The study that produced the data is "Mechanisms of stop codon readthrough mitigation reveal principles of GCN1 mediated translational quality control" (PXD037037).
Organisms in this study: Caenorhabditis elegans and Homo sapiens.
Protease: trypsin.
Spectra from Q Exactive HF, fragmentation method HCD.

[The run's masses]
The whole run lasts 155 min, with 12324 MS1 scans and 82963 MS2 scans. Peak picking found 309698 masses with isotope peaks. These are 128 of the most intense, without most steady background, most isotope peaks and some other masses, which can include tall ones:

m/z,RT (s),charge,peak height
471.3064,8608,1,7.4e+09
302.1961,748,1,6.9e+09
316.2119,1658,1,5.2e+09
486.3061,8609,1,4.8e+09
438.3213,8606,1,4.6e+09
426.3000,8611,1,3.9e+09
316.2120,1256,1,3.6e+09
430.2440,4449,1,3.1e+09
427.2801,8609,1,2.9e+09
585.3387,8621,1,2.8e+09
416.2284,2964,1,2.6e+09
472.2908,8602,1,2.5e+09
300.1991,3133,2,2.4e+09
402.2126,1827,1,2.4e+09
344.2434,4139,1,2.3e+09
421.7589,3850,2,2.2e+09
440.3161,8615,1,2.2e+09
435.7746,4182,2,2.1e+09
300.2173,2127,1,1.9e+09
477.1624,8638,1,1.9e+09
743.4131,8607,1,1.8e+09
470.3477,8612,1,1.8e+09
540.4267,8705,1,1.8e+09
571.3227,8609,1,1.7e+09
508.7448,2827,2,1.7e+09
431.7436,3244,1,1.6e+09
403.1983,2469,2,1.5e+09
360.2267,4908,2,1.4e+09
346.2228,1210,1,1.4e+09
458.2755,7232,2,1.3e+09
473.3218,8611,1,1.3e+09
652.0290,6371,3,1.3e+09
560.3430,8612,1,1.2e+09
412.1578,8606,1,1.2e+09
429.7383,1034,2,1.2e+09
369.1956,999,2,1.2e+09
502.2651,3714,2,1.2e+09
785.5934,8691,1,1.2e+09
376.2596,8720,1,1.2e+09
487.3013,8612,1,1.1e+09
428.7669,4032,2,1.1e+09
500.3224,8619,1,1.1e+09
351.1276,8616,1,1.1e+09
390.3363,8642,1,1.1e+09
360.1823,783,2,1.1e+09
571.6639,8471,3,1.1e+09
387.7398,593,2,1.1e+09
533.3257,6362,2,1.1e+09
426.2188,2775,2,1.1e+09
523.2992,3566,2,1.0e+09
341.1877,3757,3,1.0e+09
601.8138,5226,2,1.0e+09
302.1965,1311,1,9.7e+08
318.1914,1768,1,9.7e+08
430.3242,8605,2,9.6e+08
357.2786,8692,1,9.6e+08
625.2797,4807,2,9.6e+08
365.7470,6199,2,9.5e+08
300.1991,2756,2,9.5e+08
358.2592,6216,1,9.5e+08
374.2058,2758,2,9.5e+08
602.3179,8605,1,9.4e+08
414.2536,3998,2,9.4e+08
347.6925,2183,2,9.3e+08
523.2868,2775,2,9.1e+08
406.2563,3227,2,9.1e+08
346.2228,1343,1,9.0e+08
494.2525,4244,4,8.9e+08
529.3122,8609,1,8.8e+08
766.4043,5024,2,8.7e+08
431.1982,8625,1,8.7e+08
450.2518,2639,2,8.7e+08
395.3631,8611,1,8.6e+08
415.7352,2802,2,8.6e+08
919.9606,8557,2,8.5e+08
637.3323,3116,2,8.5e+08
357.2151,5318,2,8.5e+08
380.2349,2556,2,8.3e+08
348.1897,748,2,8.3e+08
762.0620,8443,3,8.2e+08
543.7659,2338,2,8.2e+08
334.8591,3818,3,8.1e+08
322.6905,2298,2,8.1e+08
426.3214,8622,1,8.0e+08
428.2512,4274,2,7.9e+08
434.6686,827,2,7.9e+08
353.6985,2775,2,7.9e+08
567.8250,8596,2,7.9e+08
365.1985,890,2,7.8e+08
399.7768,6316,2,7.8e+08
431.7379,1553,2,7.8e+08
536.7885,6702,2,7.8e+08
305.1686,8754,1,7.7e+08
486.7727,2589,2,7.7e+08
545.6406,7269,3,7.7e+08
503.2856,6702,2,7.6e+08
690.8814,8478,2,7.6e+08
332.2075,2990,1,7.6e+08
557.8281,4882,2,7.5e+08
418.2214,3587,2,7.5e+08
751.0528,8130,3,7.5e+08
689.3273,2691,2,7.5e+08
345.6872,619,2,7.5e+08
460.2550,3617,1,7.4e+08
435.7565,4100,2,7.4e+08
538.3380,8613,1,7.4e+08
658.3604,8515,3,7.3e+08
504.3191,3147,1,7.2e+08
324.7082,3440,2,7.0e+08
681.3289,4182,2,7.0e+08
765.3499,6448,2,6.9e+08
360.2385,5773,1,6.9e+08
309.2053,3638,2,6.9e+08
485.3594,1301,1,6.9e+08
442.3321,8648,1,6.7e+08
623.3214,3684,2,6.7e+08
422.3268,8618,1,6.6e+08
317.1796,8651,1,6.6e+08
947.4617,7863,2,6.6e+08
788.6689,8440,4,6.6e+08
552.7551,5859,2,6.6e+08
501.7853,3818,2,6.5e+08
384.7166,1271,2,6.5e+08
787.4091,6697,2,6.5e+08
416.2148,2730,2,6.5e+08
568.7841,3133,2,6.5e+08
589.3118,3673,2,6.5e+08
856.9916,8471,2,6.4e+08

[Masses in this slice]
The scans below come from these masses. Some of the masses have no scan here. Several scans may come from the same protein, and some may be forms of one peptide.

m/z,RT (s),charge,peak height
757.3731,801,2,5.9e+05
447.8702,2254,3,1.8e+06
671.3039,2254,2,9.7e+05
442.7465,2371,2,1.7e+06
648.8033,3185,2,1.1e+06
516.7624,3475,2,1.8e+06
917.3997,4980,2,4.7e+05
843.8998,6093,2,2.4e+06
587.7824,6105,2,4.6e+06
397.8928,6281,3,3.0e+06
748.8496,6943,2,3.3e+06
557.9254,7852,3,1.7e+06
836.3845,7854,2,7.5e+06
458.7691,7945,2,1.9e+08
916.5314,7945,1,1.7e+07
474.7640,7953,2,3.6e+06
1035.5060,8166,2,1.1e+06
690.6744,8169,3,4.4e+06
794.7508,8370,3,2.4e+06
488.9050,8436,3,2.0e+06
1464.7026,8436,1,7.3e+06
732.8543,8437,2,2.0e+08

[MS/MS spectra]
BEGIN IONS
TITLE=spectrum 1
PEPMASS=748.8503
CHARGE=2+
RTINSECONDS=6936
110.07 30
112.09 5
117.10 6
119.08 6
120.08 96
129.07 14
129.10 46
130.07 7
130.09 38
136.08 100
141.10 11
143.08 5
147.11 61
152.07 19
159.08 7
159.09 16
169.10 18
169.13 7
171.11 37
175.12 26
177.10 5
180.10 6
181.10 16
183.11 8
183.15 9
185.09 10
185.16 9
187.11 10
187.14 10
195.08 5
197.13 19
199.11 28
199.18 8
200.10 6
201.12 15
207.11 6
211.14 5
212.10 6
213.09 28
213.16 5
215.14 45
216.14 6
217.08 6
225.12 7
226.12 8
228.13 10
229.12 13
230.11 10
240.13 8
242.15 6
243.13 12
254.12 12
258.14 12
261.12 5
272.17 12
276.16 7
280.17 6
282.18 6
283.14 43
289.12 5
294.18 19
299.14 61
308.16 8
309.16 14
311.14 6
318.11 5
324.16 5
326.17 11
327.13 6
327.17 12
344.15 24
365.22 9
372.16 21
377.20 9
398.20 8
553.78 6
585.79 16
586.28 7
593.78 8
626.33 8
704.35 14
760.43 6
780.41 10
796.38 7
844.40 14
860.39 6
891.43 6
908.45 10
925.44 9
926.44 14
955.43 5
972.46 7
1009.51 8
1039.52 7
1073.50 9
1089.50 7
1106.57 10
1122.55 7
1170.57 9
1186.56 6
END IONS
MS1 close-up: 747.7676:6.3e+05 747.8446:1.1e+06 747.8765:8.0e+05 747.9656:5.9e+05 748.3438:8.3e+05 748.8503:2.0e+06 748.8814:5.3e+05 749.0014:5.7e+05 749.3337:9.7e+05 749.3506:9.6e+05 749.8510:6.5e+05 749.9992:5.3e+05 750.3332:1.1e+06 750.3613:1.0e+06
Shortlist:
#1 YFPTQAM[Dioxidation]NFAFK	medium, 75%
Protein: ADP/ATP translocase (ant-1.1, O45865), if the peptide is right
Explained peaks:
120.08 → Imm-F
129.10 → y1-H2O
130.09 → y1-NH3
136.08 → Imm-Y
147.11 → y1
283.14 → a2
294.18 → y2
311.14 → b2
365.22 → y3
398.20 → int(PTQA)
593.78 → y10^2+
626.33 → y5
860.39 → y7
1089.50 → y9
1186.56 → y10

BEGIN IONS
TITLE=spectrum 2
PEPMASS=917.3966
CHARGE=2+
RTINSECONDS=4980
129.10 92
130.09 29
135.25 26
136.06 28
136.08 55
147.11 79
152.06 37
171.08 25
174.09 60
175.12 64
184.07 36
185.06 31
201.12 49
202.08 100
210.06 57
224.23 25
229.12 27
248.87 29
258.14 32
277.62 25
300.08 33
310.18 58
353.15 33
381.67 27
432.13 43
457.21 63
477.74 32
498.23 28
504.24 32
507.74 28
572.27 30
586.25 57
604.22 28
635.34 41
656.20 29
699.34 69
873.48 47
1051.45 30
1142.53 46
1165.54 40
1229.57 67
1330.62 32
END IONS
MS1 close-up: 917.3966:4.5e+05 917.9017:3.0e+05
Shortlist:
#1 NSDDATSSEQVLEM[Oxidation]YK as its M+1 isotope	high, 99%
Protein: DNA ligase 1 (lig-1, Q27474)
Explained peaks:
129.10 → y1-H2O
130.09 → y1-NH3
136.08 → Imm-Y
147.11 → y1
174.09 → a2
184.07 → b2-H2O
185.06 → b2-NH3
202.08 → b2
300.08 → b3-NH3
310.18 → y2
432.13 → b4
457.21 → y3
586.25 → y4
604.22 → b6
635.34 → y5-CH4SO
699.34 → y5
1142.53 → y9
1229.57 → y10
1330.62 → y11

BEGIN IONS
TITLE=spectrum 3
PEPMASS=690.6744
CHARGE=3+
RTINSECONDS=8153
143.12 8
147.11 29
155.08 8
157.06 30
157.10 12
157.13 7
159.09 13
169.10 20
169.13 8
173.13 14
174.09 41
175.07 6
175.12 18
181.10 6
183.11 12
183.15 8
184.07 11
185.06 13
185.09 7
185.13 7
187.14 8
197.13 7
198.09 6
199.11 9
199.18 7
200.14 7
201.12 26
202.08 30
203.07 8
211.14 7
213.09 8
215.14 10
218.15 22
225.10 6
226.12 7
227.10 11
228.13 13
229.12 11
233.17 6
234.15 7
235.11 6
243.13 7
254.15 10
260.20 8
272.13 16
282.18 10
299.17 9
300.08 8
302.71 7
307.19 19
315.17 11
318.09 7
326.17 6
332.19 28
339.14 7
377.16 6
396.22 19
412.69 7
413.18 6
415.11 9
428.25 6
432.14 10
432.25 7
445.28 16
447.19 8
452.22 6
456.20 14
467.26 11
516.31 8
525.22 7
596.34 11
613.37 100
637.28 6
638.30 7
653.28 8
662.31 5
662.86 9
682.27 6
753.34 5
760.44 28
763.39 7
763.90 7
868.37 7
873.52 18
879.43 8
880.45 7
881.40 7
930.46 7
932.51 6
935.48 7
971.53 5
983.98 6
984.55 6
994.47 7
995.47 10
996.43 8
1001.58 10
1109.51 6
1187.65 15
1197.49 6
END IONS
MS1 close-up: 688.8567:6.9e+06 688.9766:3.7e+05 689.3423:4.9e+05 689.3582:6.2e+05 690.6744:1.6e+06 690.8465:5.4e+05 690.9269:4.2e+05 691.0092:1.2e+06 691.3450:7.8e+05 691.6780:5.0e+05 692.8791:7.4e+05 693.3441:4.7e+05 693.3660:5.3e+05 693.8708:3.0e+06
Shortlist:
#1 NSDDINSHWQIFPALNAK	high, 99%
Protein: MIR domain-containing protein (CELE_R12E2.13, O61793)
Explained peaks:
147.11 → y1
157.13 → int(AL-CO)
159.09 → Imm-W
169.10 → int(PA)
174.09 → a2
175.07 → int(SD-CO)
184.07 → b2-H2O
185.06 → b2-NH3
185.13 → int(AL)
200.14 → y2-H2O
201.12 → y2-NH3
202.08 → b2
203.07 → int(SD)
218.15 → y2
225.10 → int(SH)
228.13 → int(IN)
229.12 → int(DI)
282.18 → int(PAL)
299.17 → int(ALN)
300.08 → b3-NH3
307.19 → y6^2+
315.17 → y3-NH3
318.09 → int(SDD)
332.19 → y3
339.14 → int(NSH)
396.22 → int(PALN)
415.11 → b4-NH3
428.25 → y4-NH3
432.14 → b4
445.28 → y4
467.26 → int(PALNA)
516.31 → y5
525.22 → int(NSHW)
596.34 → y6-NH3
613.37 → y6
662.86 → y11^2+
760.44 → y7
763.39 → y13^2+
873.52 → y8
984.55 → y9-NH3
1001.58 → y9
1187.65 → y10
1197.49 → b10

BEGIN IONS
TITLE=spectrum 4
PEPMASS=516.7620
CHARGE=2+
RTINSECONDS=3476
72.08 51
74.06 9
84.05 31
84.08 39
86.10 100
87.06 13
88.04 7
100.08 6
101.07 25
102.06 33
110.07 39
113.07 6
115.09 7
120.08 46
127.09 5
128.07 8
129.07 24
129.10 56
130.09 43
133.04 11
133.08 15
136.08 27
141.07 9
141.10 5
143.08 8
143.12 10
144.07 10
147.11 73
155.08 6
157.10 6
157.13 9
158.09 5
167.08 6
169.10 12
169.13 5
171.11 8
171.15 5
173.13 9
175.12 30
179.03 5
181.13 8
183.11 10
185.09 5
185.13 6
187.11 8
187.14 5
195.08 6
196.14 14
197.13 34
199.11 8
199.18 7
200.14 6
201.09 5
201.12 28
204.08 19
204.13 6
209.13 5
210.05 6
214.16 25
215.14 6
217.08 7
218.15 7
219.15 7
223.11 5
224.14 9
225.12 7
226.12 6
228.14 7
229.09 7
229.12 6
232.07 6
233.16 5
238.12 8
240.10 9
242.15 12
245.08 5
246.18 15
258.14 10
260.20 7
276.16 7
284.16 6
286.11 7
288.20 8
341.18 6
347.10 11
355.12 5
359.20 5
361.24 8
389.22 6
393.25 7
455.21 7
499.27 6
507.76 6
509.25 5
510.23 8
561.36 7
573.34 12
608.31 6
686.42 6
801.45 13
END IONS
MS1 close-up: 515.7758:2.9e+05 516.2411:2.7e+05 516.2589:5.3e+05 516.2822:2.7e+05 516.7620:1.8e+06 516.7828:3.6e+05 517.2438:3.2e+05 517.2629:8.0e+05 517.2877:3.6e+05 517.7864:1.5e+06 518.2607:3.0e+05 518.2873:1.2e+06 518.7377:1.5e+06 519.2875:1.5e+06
Shortlist:
#1 C[Carbamidomethyl]ADITISPR	high, 98%
Protein: DNA ligase 1 (lig-1, Q27474)
Explained peaks:
74.06 → Imm-T
86.10 → Imm-L/I
88.04 → Imm-D
133.04 → a1
158.09 → y1-NH3
175.12 → y1
204.08 → a2
228.14 → y4-NH3^2+
232.07 → b2
347.10 → b3
359.20 → y3
507.76 → precursor-H2O^2+
573.34 → y5
686.42 → y6
801.45 → y7

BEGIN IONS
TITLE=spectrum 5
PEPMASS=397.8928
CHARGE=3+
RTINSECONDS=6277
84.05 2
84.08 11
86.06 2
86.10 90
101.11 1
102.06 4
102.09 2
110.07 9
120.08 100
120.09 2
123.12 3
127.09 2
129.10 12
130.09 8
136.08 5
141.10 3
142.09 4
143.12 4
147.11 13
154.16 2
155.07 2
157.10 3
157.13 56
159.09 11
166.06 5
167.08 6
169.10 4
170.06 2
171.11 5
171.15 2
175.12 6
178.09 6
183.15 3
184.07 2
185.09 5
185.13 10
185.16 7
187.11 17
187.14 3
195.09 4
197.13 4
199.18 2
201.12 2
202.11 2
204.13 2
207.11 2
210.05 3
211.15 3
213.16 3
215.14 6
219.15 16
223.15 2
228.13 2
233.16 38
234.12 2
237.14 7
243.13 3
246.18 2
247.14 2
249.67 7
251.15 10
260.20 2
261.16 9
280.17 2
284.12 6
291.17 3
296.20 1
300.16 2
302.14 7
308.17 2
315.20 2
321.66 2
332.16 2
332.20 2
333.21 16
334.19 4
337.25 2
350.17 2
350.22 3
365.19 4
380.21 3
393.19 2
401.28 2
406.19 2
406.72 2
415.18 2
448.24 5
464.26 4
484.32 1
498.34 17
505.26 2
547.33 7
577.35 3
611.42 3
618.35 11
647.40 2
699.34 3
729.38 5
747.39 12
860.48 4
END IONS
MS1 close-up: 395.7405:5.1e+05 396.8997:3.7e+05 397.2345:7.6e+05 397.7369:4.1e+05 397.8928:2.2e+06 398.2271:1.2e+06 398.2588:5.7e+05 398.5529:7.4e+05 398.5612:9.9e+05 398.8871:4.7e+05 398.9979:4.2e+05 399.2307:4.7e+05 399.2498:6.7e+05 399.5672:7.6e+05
Shortlist:
#1 AIFLEGLDK[Carboxymethyl]K	medium, 75%
Protein: ADP/ATP translocase (ant-1.1, O45865), if the peptide is right
Explained peaks:
84.05 → Imm-E-H2O
84.08 → Imm-K-NH3
86.10 → Imm-L/I
101.11 → Imm-K
102.06 → Imm-E
120.08 → Imm-F
129.10 → y1-H2O
130.09 → y1-NH3
143.12 → int(GL-CO)
147.11 → y1
157.13 → a2
171.11 → int(GL)
185.13 → b2
233.16 → int(IF-CO)
261.16 → int(IF)
300.16 → int(LEG)
302.14 → int(DK[Carboxymethyl])
315.20 → y2-H2O
332.20 → b3
333.21 → y2
365.19 → y6-H2O^2+
448.24 → y3
618.35 → y5
729.38 → y6-H2O
747.39 → y6
860.48 → y7

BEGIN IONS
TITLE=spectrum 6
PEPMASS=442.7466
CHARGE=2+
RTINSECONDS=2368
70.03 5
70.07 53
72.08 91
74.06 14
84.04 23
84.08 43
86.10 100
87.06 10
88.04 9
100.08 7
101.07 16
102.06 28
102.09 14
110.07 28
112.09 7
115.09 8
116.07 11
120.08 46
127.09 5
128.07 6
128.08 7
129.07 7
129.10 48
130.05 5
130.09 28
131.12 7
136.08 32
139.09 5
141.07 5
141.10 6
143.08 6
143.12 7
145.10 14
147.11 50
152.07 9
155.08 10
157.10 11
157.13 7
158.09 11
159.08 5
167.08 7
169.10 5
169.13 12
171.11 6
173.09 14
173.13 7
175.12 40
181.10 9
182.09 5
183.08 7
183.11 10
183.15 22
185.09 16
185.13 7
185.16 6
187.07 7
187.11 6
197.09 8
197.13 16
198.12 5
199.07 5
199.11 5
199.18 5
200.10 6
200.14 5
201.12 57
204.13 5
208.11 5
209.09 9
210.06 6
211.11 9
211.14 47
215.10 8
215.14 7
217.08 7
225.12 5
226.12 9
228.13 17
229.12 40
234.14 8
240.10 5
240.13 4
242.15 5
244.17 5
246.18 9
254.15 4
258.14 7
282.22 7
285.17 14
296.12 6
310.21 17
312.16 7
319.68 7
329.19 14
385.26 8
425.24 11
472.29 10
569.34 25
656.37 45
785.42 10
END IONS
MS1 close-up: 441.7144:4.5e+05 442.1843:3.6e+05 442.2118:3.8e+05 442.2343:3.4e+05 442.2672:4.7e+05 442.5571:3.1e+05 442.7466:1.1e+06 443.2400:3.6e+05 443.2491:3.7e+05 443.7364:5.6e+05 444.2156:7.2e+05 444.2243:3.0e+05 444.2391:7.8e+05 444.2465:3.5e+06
Shortlist:
#1 VESPSPIR	high, 99%
Protein: DNA ligase 1 (lig-1, Q27474)
Explained peaks:
70.07 → Imm-P
72.08 → Imm-V
84.04 → Imm-E-H2O
86.10 → Imm-L/I
102.06 → Imm-E
112.09 → Imm-R-NH3
158.09 → y1-NH3
175.12 → y1
201.12 → a2
211.11 → b2-H2O
228.13 → y4-NH3^2+
229.12 → b2
285.17 → y5^2+
319.68 → y6-H2O^2+
385.26 → y3
472.29 → y4
569.34 → y5
656.37 → y6
785.42 → y7

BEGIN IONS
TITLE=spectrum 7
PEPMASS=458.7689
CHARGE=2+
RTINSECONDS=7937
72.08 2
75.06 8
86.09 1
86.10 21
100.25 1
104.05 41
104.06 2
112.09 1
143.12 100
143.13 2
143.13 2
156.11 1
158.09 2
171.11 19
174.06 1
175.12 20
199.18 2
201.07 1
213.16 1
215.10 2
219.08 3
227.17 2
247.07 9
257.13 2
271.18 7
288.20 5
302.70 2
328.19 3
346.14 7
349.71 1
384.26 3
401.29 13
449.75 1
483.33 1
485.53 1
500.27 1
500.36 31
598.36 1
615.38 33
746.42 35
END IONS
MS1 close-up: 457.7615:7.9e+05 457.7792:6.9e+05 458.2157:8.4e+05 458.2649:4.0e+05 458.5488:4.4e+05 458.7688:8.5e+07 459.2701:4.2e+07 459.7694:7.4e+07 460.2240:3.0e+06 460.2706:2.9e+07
Shortlist:
#1 GIMDVLIR	high, 99%
Protein: ADP/ATP translocase (ant-1.1, O45865)
Explained peaks:
72.08 → Imm-V
86.10 → Imm-L/I
104.05 → Imm-M
112.09 → Imm-R-NH3
143.12 → a2
158.09 → y1-NH3
171.11 → b2
175.12 → y1
199.18 → int(LI-CO)
213.16 → int(VL)
215.10 → int(DV)
219.08 → int(MD-CO)
227.17 → int(LI)
247.07 → int(MD)
271.18 → y2-NH3
288.20 → y2
328.19 → int(DVL)
346.14 → int(MDV)
384.26 → y3-NH3
401.29 → y3
483.33 → y4-NH3
500.36 → y4
598.36 → y5-NH3
615.38 → y5
746.42 → y6

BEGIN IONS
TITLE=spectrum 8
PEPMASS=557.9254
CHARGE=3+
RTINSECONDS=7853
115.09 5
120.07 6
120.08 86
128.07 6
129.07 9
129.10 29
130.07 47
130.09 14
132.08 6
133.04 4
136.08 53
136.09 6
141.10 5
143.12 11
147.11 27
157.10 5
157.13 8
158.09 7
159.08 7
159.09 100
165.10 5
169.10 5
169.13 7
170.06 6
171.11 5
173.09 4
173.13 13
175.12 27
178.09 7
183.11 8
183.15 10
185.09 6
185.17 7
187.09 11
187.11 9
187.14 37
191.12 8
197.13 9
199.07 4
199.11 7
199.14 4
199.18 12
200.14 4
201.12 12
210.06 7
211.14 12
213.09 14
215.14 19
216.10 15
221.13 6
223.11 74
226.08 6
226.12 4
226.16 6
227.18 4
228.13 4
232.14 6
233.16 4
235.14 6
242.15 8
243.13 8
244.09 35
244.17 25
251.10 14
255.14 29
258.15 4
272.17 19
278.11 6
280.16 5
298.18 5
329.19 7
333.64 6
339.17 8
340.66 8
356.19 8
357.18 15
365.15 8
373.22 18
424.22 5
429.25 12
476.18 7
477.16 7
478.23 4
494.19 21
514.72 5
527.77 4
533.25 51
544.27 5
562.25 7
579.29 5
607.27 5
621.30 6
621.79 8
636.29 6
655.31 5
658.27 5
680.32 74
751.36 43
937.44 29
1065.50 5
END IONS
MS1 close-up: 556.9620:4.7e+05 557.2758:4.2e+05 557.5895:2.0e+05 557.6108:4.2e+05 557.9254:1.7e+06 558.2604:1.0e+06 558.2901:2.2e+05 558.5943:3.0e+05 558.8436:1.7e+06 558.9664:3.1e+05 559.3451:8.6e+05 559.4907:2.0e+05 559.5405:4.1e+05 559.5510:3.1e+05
Shortlist:
#1 SYNEIQWAFC[Carbamidomethyl]TPR	high, 99%
Protein: DUF19 domain-containing protein (C08A9.10, Q27GT6)
Explained peaks:
120.08 → Imm-F
133.04 → Imm-C(cam)
136.08 → Imm-Y
158.09 → y1-NH3
159.09 → Imm-W
171.11 → int(TP-CO)
175.12 → y1
199.11 → int(TP)
215.14 → int(EI-CO)
216.10 → int(NE-CO)
223.11 → a2
226.08 → int(NE-H2O)
242.15 → int(IQ)
243.13 → int(EI)
244.09 → int(NE)
251.10 → b2
255.14 → y2-NH3
272.17 → y2
278.11 → int(YN)
339.17 → int(NEI-H2O)
340.66 → y5^2+
356.19 → y3-NH3
357.18 → int(NEI)
365.15 → b3
373.22 → y3
476.18 → b4-H2O
477.16 → b4-NH3
494.19 → b4
533.25 → y4
607.27 → b5
680.32 → y5
751.36 → y6
937.44 → y7
1065.50 → y8

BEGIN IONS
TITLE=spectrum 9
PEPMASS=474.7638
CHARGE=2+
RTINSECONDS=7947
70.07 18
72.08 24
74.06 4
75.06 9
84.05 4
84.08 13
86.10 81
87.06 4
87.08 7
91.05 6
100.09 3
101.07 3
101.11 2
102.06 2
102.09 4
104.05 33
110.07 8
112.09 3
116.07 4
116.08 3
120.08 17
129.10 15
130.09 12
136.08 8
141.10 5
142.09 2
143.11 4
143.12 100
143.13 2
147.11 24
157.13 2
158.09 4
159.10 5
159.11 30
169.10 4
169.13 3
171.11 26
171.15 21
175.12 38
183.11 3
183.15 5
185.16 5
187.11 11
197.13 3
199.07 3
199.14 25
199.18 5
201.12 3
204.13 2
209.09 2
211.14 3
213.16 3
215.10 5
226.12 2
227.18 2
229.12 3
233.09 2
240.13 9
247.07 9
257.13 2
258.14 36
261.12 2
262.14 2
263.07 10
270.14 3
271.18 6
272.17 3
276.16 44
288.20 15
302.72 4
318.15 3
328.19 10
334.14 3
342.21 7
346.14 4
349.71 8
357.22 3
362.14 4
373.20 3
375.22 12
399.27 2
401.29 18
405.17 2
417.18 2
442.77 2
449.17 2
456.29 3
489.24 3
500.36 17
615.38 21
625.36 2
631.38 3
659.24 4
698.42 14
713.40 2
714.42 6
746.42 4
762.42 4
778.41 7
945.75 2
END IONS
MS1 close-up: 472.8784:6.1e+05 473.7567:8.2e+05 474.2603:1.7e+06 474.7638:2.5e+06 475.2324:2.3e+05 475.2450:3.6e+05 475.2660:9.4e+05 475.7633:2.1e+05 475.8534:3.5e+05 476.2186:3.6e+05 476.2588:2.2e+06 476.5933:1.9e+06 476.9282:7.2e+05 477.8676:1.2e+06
Relative to scan 7, the neutral mass is about 31.99 Da heavier. Recurring here: scan 7's b2, y1, y2, y3, y4 and y5. Shifted by that mass: scan 7's y6 to 778.41.
Shortlist:
#1 GIM[Dioxidation]DVLIR	fairly high, 90%
Protein: ADP/ATP translocase (ant-1.1, O45865)
Explained peaks:
72.08 → Imm-V
86.10 → Imm-L/I
104.05 → Imm-M
112.09 → Imm-R-NH3
143.12 → a2
158.09 → y1-NH3
171.11 → b2
175.12 → y1
185.16 → int(VL-CO)
187.11 → int(DV-CO)
199.18 → int(LI-CO)
213.16 → int(VL)
215.10 → int(DV)
227.18 → int(LI)
271.18 → y2-NH3
288.20 → y2
328.19 → int(DVL)
334.14 → b3
401.29 → y3
449.17 → b4
500.36 → y4
615.38 → y5
778.41 → y6

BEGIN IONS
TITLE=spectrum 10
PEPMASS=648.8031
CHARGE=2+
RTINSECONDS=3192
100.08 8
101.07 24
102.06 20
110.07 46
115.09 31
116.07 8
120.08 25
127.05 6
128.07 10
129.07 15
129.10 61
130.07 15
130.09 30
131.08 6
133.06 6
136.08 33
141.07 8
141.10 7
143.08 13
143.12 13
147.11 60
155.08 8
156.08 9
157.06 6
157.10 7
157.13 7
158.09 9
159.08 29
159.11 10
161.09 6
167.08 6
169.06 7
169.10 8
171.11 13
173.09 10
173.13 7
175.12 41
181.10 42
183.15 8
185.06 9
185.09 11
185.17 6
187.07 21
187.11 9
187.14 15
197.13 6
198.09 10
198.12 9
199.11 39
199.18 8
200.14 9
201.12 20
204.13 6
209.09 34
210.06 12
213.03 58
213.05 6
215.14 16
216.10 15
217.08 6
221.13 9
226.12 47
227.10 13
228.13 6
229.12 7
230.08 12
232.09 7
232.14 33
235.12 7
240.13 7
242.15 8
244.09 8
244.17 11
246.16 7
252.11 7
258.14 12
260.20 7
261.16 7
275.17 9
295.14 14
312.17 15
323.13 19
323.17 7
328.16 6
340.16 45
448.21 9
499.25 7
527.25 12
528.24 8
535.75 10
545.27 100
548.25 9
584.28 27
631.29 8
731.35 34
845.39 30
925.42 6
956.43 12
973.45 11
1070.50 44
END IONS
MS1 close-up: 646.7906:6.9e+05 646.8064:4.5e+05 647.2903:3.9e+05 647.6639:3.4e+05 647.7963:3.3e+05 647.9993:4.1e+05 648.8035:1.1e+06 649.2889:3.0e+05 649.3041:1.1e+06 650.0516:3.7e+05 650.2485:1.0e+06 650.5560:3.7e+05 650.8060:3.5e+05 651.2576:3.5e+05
Shortlist:
#1 EPPQNWPSEGR	high, 99%
Protein: Multidrug resistance-associated protein 1 (mrp-4, G5EFP3)
Explained peaks:
101.07 → Imm-Q
102.06 → a1
158.09 → y1-NH3
175.12 → y1
199.11 → a2
209.09 → b2-H2O
227.10 → b2
232.14 → y2
323.17 → int(PPQ)
340.16 → int(PQN)
448.21 → y4
527.25 → y9-NH3^2+
528.24 → y5-NH3
535.75 → y9^2+
545.27 → y5
548.25 → b5-H2O
584.28 → y10^2+
731.35 → y6
845.39 → y7
956.43 → y8-NH3
973.45 → y8
1070.50 → y9

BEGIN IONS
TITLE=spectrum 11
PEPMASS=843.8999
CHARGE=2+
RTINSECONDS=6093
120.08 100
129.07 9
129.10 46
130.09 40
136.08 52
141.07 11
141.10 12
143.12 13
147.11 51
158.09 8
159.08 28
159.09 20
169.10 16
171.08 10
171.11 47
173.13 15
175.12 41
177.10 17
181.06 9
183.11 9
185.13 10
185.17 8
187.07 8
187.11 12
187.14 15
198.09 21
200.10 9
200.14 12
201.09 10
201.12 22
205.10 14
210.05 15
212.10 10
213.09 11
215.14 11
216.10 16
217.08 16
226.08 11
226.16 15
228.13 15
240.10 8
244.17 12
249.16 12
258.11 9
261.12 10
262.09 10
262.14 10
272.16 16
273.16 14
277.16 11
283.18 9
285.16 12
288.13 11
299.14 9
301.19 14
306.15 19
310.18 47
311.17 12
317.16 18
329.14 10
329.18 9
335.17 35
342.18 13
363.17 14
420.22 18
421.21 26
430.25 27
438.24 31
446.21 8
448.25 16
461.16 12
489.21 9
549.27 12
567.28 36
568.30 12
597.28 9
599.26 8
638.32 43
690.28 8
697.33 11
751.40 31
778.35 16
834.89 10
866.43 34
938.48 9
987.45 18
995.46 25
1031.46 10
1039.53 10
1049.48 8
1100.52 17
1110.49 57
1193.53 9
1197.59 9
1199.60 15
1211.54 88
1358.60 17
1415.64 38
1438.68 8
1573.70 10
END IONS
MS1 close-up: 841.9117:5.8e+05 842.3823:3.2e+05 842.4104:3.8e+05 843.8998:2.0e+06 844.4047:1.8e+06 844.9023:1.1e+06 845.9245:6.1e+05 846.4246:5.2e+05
Shortlist:
#1 IGTGFTDEDLAEQYK	high, 99%
Protein: DNA ligase 1 (lig-1, Q27474)
Explained peaks:
120.08 → Imm-F
129.10 → y1-H2O
130.09 → y1-NH3
136.08 → Imm-Y
141.07 → int(GT-H2O)
143.12 → a2
147.11 → y1
159.08 → int(GT)
171.11 → b2
177.10 → int(GF-CO)
185.13 → int(LA)
198.09 → int(GTG-H2O)
201.09 → int(AE)
205.10 → int(GF)
216.10 → int(GTG)
217.08 → int(TD)
240.10 → int(EQ-H2O)
244.17 → a3
258.11 → int(EQ)
272.16 → b3
288.13 → int(TGF-H2O)
301.19 → a4
306.15 → int(TGF)
310.18 → y2
311.17 → b4-H2O
329.14 → int(AEQ)
329.18 → b4
363.17 → int(GTGF)
420.22 → y3-H2O
421.21 → y3-NH3
438.24 → y3
549.27 → y4-H2O
567.28 → y4
638.32 → y5
751.40 → y6
778.35 → y14-H2O^2+
834.89 → precursor-H2O^2+
866.43 → y7
995.46 → y8
1031.46 → b10-H2O
1049.48 → b10
1110.49 → y9
1193.53 → y10-H2O
1211.54 → y10
1358.60 → y11
1415.64 → y12
1573.70 → y14
Probable co-eluting peptide: LNNM[Oxidation]VLFDQATYDK (2+), giving b2 228.13, y2 262.14, b3 342.18, b4 489.21, y5 597.28, y8 987.45, y9 1100.52, y10 1199.60

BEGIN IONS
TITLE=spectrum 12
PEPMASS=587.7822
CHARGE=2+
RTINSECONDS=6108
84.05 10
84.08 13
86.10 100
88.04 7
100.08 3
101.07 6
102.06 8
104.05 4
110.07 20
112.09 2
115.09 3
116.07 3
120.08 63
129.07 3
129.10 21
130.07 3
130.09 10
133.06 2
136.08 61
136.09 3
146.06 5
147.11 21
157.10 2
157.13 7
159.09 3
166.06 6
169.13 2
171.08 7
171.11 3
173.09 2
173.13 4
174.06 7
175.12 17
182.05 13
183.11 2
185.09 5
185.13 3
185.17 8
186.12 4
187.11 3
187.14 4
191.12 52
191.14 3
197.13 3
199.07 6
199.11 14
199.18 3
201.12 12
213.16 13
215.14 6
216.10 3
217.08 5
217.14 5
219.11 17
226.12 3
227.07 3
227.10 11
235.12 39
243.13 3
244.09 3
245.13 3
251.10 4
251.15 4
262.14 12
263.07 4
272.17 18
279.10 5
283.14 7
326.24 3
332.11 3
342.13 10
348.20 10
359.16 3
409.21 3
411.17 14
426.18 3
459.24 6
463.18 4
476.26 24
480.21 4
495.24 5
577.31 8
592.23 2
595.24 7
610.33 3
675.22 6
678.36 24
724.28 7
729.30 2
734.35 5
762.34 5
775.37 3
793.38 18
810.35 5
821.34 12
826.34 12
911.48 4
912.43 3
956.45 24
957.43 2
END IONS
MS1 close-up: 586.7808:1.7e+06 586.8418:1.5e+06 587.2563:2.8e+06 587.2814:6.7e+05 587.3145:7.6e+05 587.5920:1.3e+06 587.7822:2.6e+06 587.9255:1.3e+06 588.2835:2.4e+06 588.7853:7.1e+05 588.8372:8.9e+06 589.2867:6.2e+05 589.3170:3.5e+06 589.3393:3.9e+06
Shortlist:
#1 AFYDTTPFGR	high, 99%
Protein: Multidrug resistance-associated protein 1 (mrp-4, G5EFP3)
Explained peaks:
88.04 → Imm-D
112.09 → Imm-R-NH3
120.08 → Imm-F
136.08 → Imm-Y
175.12 → y1
191.12 → a2
219.11 → b2
459.24 → y4-NH3
476.26 → y4
577.31 → y5
678.36 → y6
775.37 → y7-H2O
793.38 → y7
956.45 → y8

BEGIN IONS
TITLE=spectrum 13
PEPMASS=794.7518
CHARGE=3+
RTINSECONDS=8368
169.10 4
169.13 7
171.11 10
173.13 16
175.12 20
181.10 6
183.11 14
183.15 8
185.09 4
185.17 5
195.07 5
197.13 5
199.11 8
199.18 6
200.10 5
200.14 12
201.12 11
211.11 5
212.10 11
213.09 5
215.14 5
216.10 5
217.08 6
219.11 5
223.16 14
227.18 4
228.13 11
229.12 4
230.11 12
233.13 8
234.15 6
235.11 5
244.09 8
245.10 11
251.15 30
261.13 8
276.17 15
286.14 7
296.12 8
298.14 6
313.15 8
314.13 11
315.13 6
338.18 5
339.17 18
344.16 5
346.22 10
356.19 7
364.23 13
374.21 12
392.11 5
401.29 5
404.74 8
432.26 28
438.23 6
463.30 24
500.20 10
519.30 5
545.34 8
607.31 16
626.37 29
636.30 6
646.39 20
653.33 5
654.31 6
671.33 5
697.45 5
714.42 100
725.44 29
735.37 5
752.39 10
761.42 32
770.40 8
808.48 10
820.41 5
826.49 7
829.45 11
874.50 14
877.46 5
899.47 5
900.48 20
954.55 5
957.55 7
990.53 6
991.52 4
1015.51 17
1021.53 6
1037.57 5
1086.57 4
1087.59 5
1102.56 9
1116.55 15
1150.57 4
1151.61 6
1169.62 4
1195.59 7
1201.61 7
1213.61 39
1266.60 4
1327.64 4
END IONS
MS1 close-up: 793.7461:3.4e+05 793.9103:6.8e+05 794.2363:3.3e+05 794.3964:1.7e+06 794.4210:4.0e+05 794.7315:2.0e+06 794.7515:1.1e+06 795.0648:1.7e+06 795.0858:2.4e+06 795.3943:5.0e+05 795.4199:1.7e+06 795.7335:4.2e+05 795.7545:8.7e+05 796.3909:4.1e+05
Shortlist:
#1 HLLVYVTQTNPTDADPSELLR	high, 99%
Protein: C-type LECtin (hrg-11.3, G5ECR0)
Explained peaks:
171.11 → int(PT-CO)
173.13 → int(VT-CO)
175.12 → y1
181.10 → int(PT-H2O)
183.11 → int(VT-H2O)
185.09 → int(PS)
199.11 → int(PT)
199.18 → int(LL-CO)
201.12 → int(VT)
212.10 → int(NP)
213.09 → int(DP)
216.10 → int(TN)
217.08 → int(TD)
223.16 → a2
227.18 → int(LL)
230.11 → int(TQ)
251.15 → b2
296.12 → int(PTD-H2O)
313.15 → int(TNP)
314.13 → int(PTD)
346.22 → b3-H2O
364.23 → b3
401.29 → y3
404.74 → b7-H2O^2+
463.30 → b4
500.20 → int(PTDAD)
519.30 → b9-H2O^2+
607.31 → y11^2+
626.37 → b5
714.42 → y6
725.44 → b6
808.48 → b7-H2O
826.49 → b7
829.45 → y7
900.48 → y8
954.55 → b8
1015.51 → y9
1037.57 → b9-H2O
1116.55 → y10
1169.62 → b10
1195.59 → y11-H2O
1213.61 → y11
1327.64 → y12
Probable co-eluting peptide: QVQVDTVFAQDEM[Oxidation]IDTIGVTR (3+), giving b2 228.13, y2 276.17, b3 356.19, y4 432.26, y5 545.34, y6 646.39, b6 671.33, y7 761.42, b7 770.40, y8 874.50, y9 1021.53, y10 1150.57

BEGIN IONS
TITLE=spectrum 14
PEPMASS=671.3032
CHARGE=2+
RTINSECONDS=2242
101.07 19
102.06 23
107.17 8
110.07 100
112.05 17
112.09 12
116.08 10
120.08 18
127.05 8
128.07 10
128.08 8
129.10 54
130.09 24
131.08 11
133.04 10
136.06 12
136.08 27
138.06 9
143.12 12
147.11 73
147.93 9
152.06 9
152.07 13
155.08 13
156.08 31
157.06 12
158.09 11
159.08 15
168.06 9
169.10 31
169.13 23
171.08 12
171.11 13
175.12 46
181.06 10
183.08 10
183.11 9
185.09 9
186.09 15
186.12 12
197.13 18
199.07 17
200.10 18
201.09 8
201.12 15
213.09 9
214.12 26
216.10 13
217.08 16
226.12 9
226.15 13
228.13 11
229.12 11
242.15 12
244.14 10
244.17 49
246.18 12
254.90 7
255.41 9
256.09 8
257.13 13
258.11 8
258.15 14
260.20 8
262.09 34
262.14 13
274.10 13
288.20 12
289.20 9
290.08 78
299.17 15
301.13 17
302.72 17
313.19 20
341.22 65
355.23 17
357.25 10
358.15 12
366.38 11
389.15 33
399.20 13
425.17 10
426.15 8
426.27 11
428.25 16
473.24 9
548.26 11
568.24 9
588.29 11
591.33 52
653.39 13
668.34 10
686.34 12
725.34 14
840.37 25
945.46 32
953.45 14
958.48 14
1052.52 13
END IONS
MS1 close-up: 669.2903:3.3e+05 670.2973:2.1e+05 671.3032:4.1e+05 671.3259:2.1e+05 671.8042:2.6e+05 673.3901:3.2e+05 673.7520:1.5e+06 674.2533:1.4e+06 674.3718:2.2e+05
Shortlist:
#1 C[Carbamidomethyl]EVLDHC[Carbamidomethyl]SPPK	high, 99%
Protein: DUF19 domain-containing protein (C08A9.10, Q27GT6)
Explained peaks:
102.06 → Imm-E
110.07 → Imm-H
129.10 → y1-H2O
130.09 → y1-NH3
133.04 → a1
147.11 → y1
226.15 → y2-H2O
244.17 → y2
262.09 → a2
290.08 → b2
341.22 → y3
389.15 → b3
428.25 → y4
725.34 → y6
840.37 → y7
953.45 → y8
1052.52 → y9

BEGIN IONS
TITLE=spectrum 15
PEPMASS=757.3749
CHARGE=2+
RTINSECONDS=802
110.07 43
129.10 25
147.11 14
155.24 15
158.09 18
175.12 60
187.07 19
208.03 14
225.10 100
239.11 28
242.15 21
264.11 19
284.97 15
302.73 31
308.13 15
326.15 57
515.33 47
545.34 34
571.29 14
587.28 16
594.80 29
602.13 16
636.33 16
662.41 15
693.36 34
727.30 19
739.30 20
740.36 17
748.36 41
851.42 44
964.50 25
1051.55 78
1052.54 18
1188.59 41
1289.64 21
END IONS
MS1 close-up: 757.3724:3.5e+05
Shortlist:
#1 SHTHSITSASTQTR	fairly high, 90%
Protein: Multidrug resistance-associated protein 1 (mrp-4, G5EFP3)
Explained peaks:
110.07 → Imm-H
158.09 → y1-NH3
175.12 → y1
225.10 → b2
239.11 → int(HT)
308.13 → b3-H2O
326.15 → b3
594.80 → y11^2+
636.33 → y12-H2O^2+
748.36 → precursor-H2O^2+
851.42 → y8
964.50 → y9
1051.55 → y10
1188.59 → y11
1289.64 → y12

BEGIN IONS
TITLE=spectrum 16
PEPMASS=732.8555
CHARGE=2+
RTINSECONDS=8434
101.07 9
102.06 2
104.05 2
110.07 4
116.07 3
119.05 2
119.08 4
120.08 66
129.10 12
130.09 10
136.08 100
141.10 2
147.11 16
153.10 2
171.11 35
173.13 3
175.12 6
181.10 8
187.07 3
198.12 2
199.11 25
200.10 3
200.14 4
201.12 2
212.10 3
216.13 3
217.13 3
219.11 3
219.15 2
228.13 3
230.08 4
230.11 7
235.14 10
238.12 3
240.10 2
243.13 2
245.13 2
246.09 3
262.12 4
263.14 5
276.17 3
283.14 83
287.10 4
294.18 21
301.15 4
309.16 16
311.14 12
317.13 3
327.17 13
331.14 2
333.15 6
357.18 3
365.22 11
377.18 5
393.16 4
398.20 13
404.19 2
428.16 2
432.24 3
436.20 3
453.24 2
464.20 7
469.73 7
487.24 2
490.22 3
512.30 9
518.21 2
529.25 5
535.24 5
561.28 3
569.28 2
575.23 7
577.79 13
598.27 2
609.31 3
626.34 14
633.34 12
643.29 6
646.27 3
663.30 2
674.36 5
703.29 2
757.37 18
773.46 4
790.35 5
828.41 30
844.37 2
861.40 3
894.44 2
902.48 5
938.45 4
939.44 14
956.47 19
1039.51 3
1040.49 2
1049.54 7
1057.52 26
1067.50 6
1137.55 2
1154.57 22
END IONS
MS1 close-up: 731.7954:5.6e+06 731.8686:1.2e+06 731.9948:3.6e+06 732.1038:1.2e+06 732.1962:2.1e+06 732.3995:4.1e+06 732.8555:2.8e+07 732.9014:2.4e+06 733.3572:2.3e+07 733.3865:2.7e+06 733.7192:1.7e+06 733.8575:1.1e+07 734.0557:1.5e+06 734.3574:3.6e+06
Shortlist:
#1 YFPTQAMNFAFK	high, 99%
Protein: ADP/ATP translocase (ant-1.1, O45865)
Explained peaks:
101.07 → Imm-Q
104.05 → Imm-M
120.08 → Imm-F
129.10 → y1-H2O
130.09 → y1-NH3
136.08 → Imm-Y
147.11 → y1
171.11 → int(PT-CO)
181.10 → int(PT-H2O)
199.11 → int(PT)
200.10 → int(QA)
212.10 → int(TQ-H2O)
217.13 → int(FP-CO)
219.11 → int(FA)
230.11 → int(TQ)
245.13 → int(FP)
246.09 → int(MN)
262.12 → int(NF)
276.17 → y2-H2O
283.14 → a2
294.18 → y2
301.15 → int(TQA)
309.16 → int(PTQ-H2O)
311.14 → b2
317.13 → int(AMN)
327.17 → int(PTQ)
331.14 → int(QAM)
333.15 → int(NFA)
365.22 → y3
393.16 → int(MNF)
398.20 → int(PTQA)
464.20 → int(AMNF)
569.28 → y10-NH3^2+
577.79 → y10^2+
609.31 → y5-NH3
643.29 → int(PTQAMN)
757.37 → y6
828.41 → y7
939.44 → y8-NH3
956.47 → y8
1039.51 → y9-H2O
1040.49 → y9-NH3
1057.52 → y9
1137.55 → y10-NH3
1154.57 → y10

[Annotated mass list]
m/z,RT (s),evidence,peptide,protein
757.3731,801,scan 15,SHTHSITSASTQTR,mrp-4
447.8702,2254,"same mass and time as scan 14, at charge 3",C[Carbamidomethyl]EVLDHC[Carbamidomethyl]SPPK,C08A9.10
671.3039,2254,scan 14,C[Carbamidomethyl]EVLDHC[Carbamidomethyl]SPPK,C08A9.10
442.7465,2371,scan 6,VESPSPIR,lig-1
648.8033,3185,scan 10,EPPQNWPSEGR,mrp-4
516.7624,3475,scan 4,C[Carbamidomethyl]ADITISPR,lig-1
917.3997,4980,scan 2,NSDDATSSEQVLEM[Oxidation]YK as its M+1 isotope,lig-1
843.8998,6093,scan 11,IGTGFTDEDLAEQYK,lig-1
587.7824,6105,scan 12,AFYDTTPFGR,mrp-4
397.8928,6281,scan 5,AIFLEGLDK[Carboxymethyl]K (uncertain),"ant-1.1, if the peptide is right"
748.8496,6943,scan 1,YFPTQAM[Dioxidation]NFAFK (uncertain),"ant-1.1, if the peptide is right"
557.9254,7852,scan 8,SYNEIQWAFC[Carbamidomethyl]TPR,C08A9.10
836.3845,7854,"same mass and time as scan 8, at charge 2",SYNEIQWAFC[Carbamidomethyl]TPR,C08A9.10
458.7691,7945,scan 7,GIMDVLIR,ant-1.1
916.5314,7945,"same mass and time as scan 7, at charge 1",GIMDVLIR,ant-1.1
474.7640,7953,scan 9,GIM[Dioxidation]DVLIR,ant-1.1
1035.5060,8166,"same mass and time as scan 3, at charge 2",NSDDINSHWQIFPALNAK,MIR domain-containing protein (O61793)
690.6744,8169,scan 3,NSDDINSHWQIFPALNAK,MIR domain-containing protein (O61793)
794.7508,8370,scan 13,HLLVYVTQTNPTDADPSELLR,hrg-11.3
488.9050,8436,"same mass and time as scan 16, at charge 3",YFPTQAMNFAFK,ant-1.1
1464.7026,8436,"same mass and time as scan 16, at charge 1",YFPTQAMNFAFK,ant-1.1
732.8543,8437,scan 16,YFPTQAMNFAFK,ant-1.1

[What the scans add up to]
- Scans 2, 4, 6 and 11: 4 peptides of DNA ligase 1 (lig-1, Q27474). These scans cover residues 515-529, 565-573, 602-617 and 730-737 of its 773 residues.
- Scans 7, 9 and 16: 2 peptides of ADP/ATP translocase (ant-1.1, O45865). These scans cover residues 57-64 and 85-96 of its 300 residues. Scans 1 and 5 may belong here too.
- Scans 8 and 14: 2 peptides of DUF19 domain-containing protein (C08A9.10, Q27GT6). These scans cover residues 111-123 and 128-138 of its 139 residues.
- Scans 10, 12 and 15: 3 peptides of Multidrug resistance-associated protein 1 (mrp-4, G5EFP3). These scans cover residues 968-981, 1102-1111 and 1323-1333 of its 1573 residues.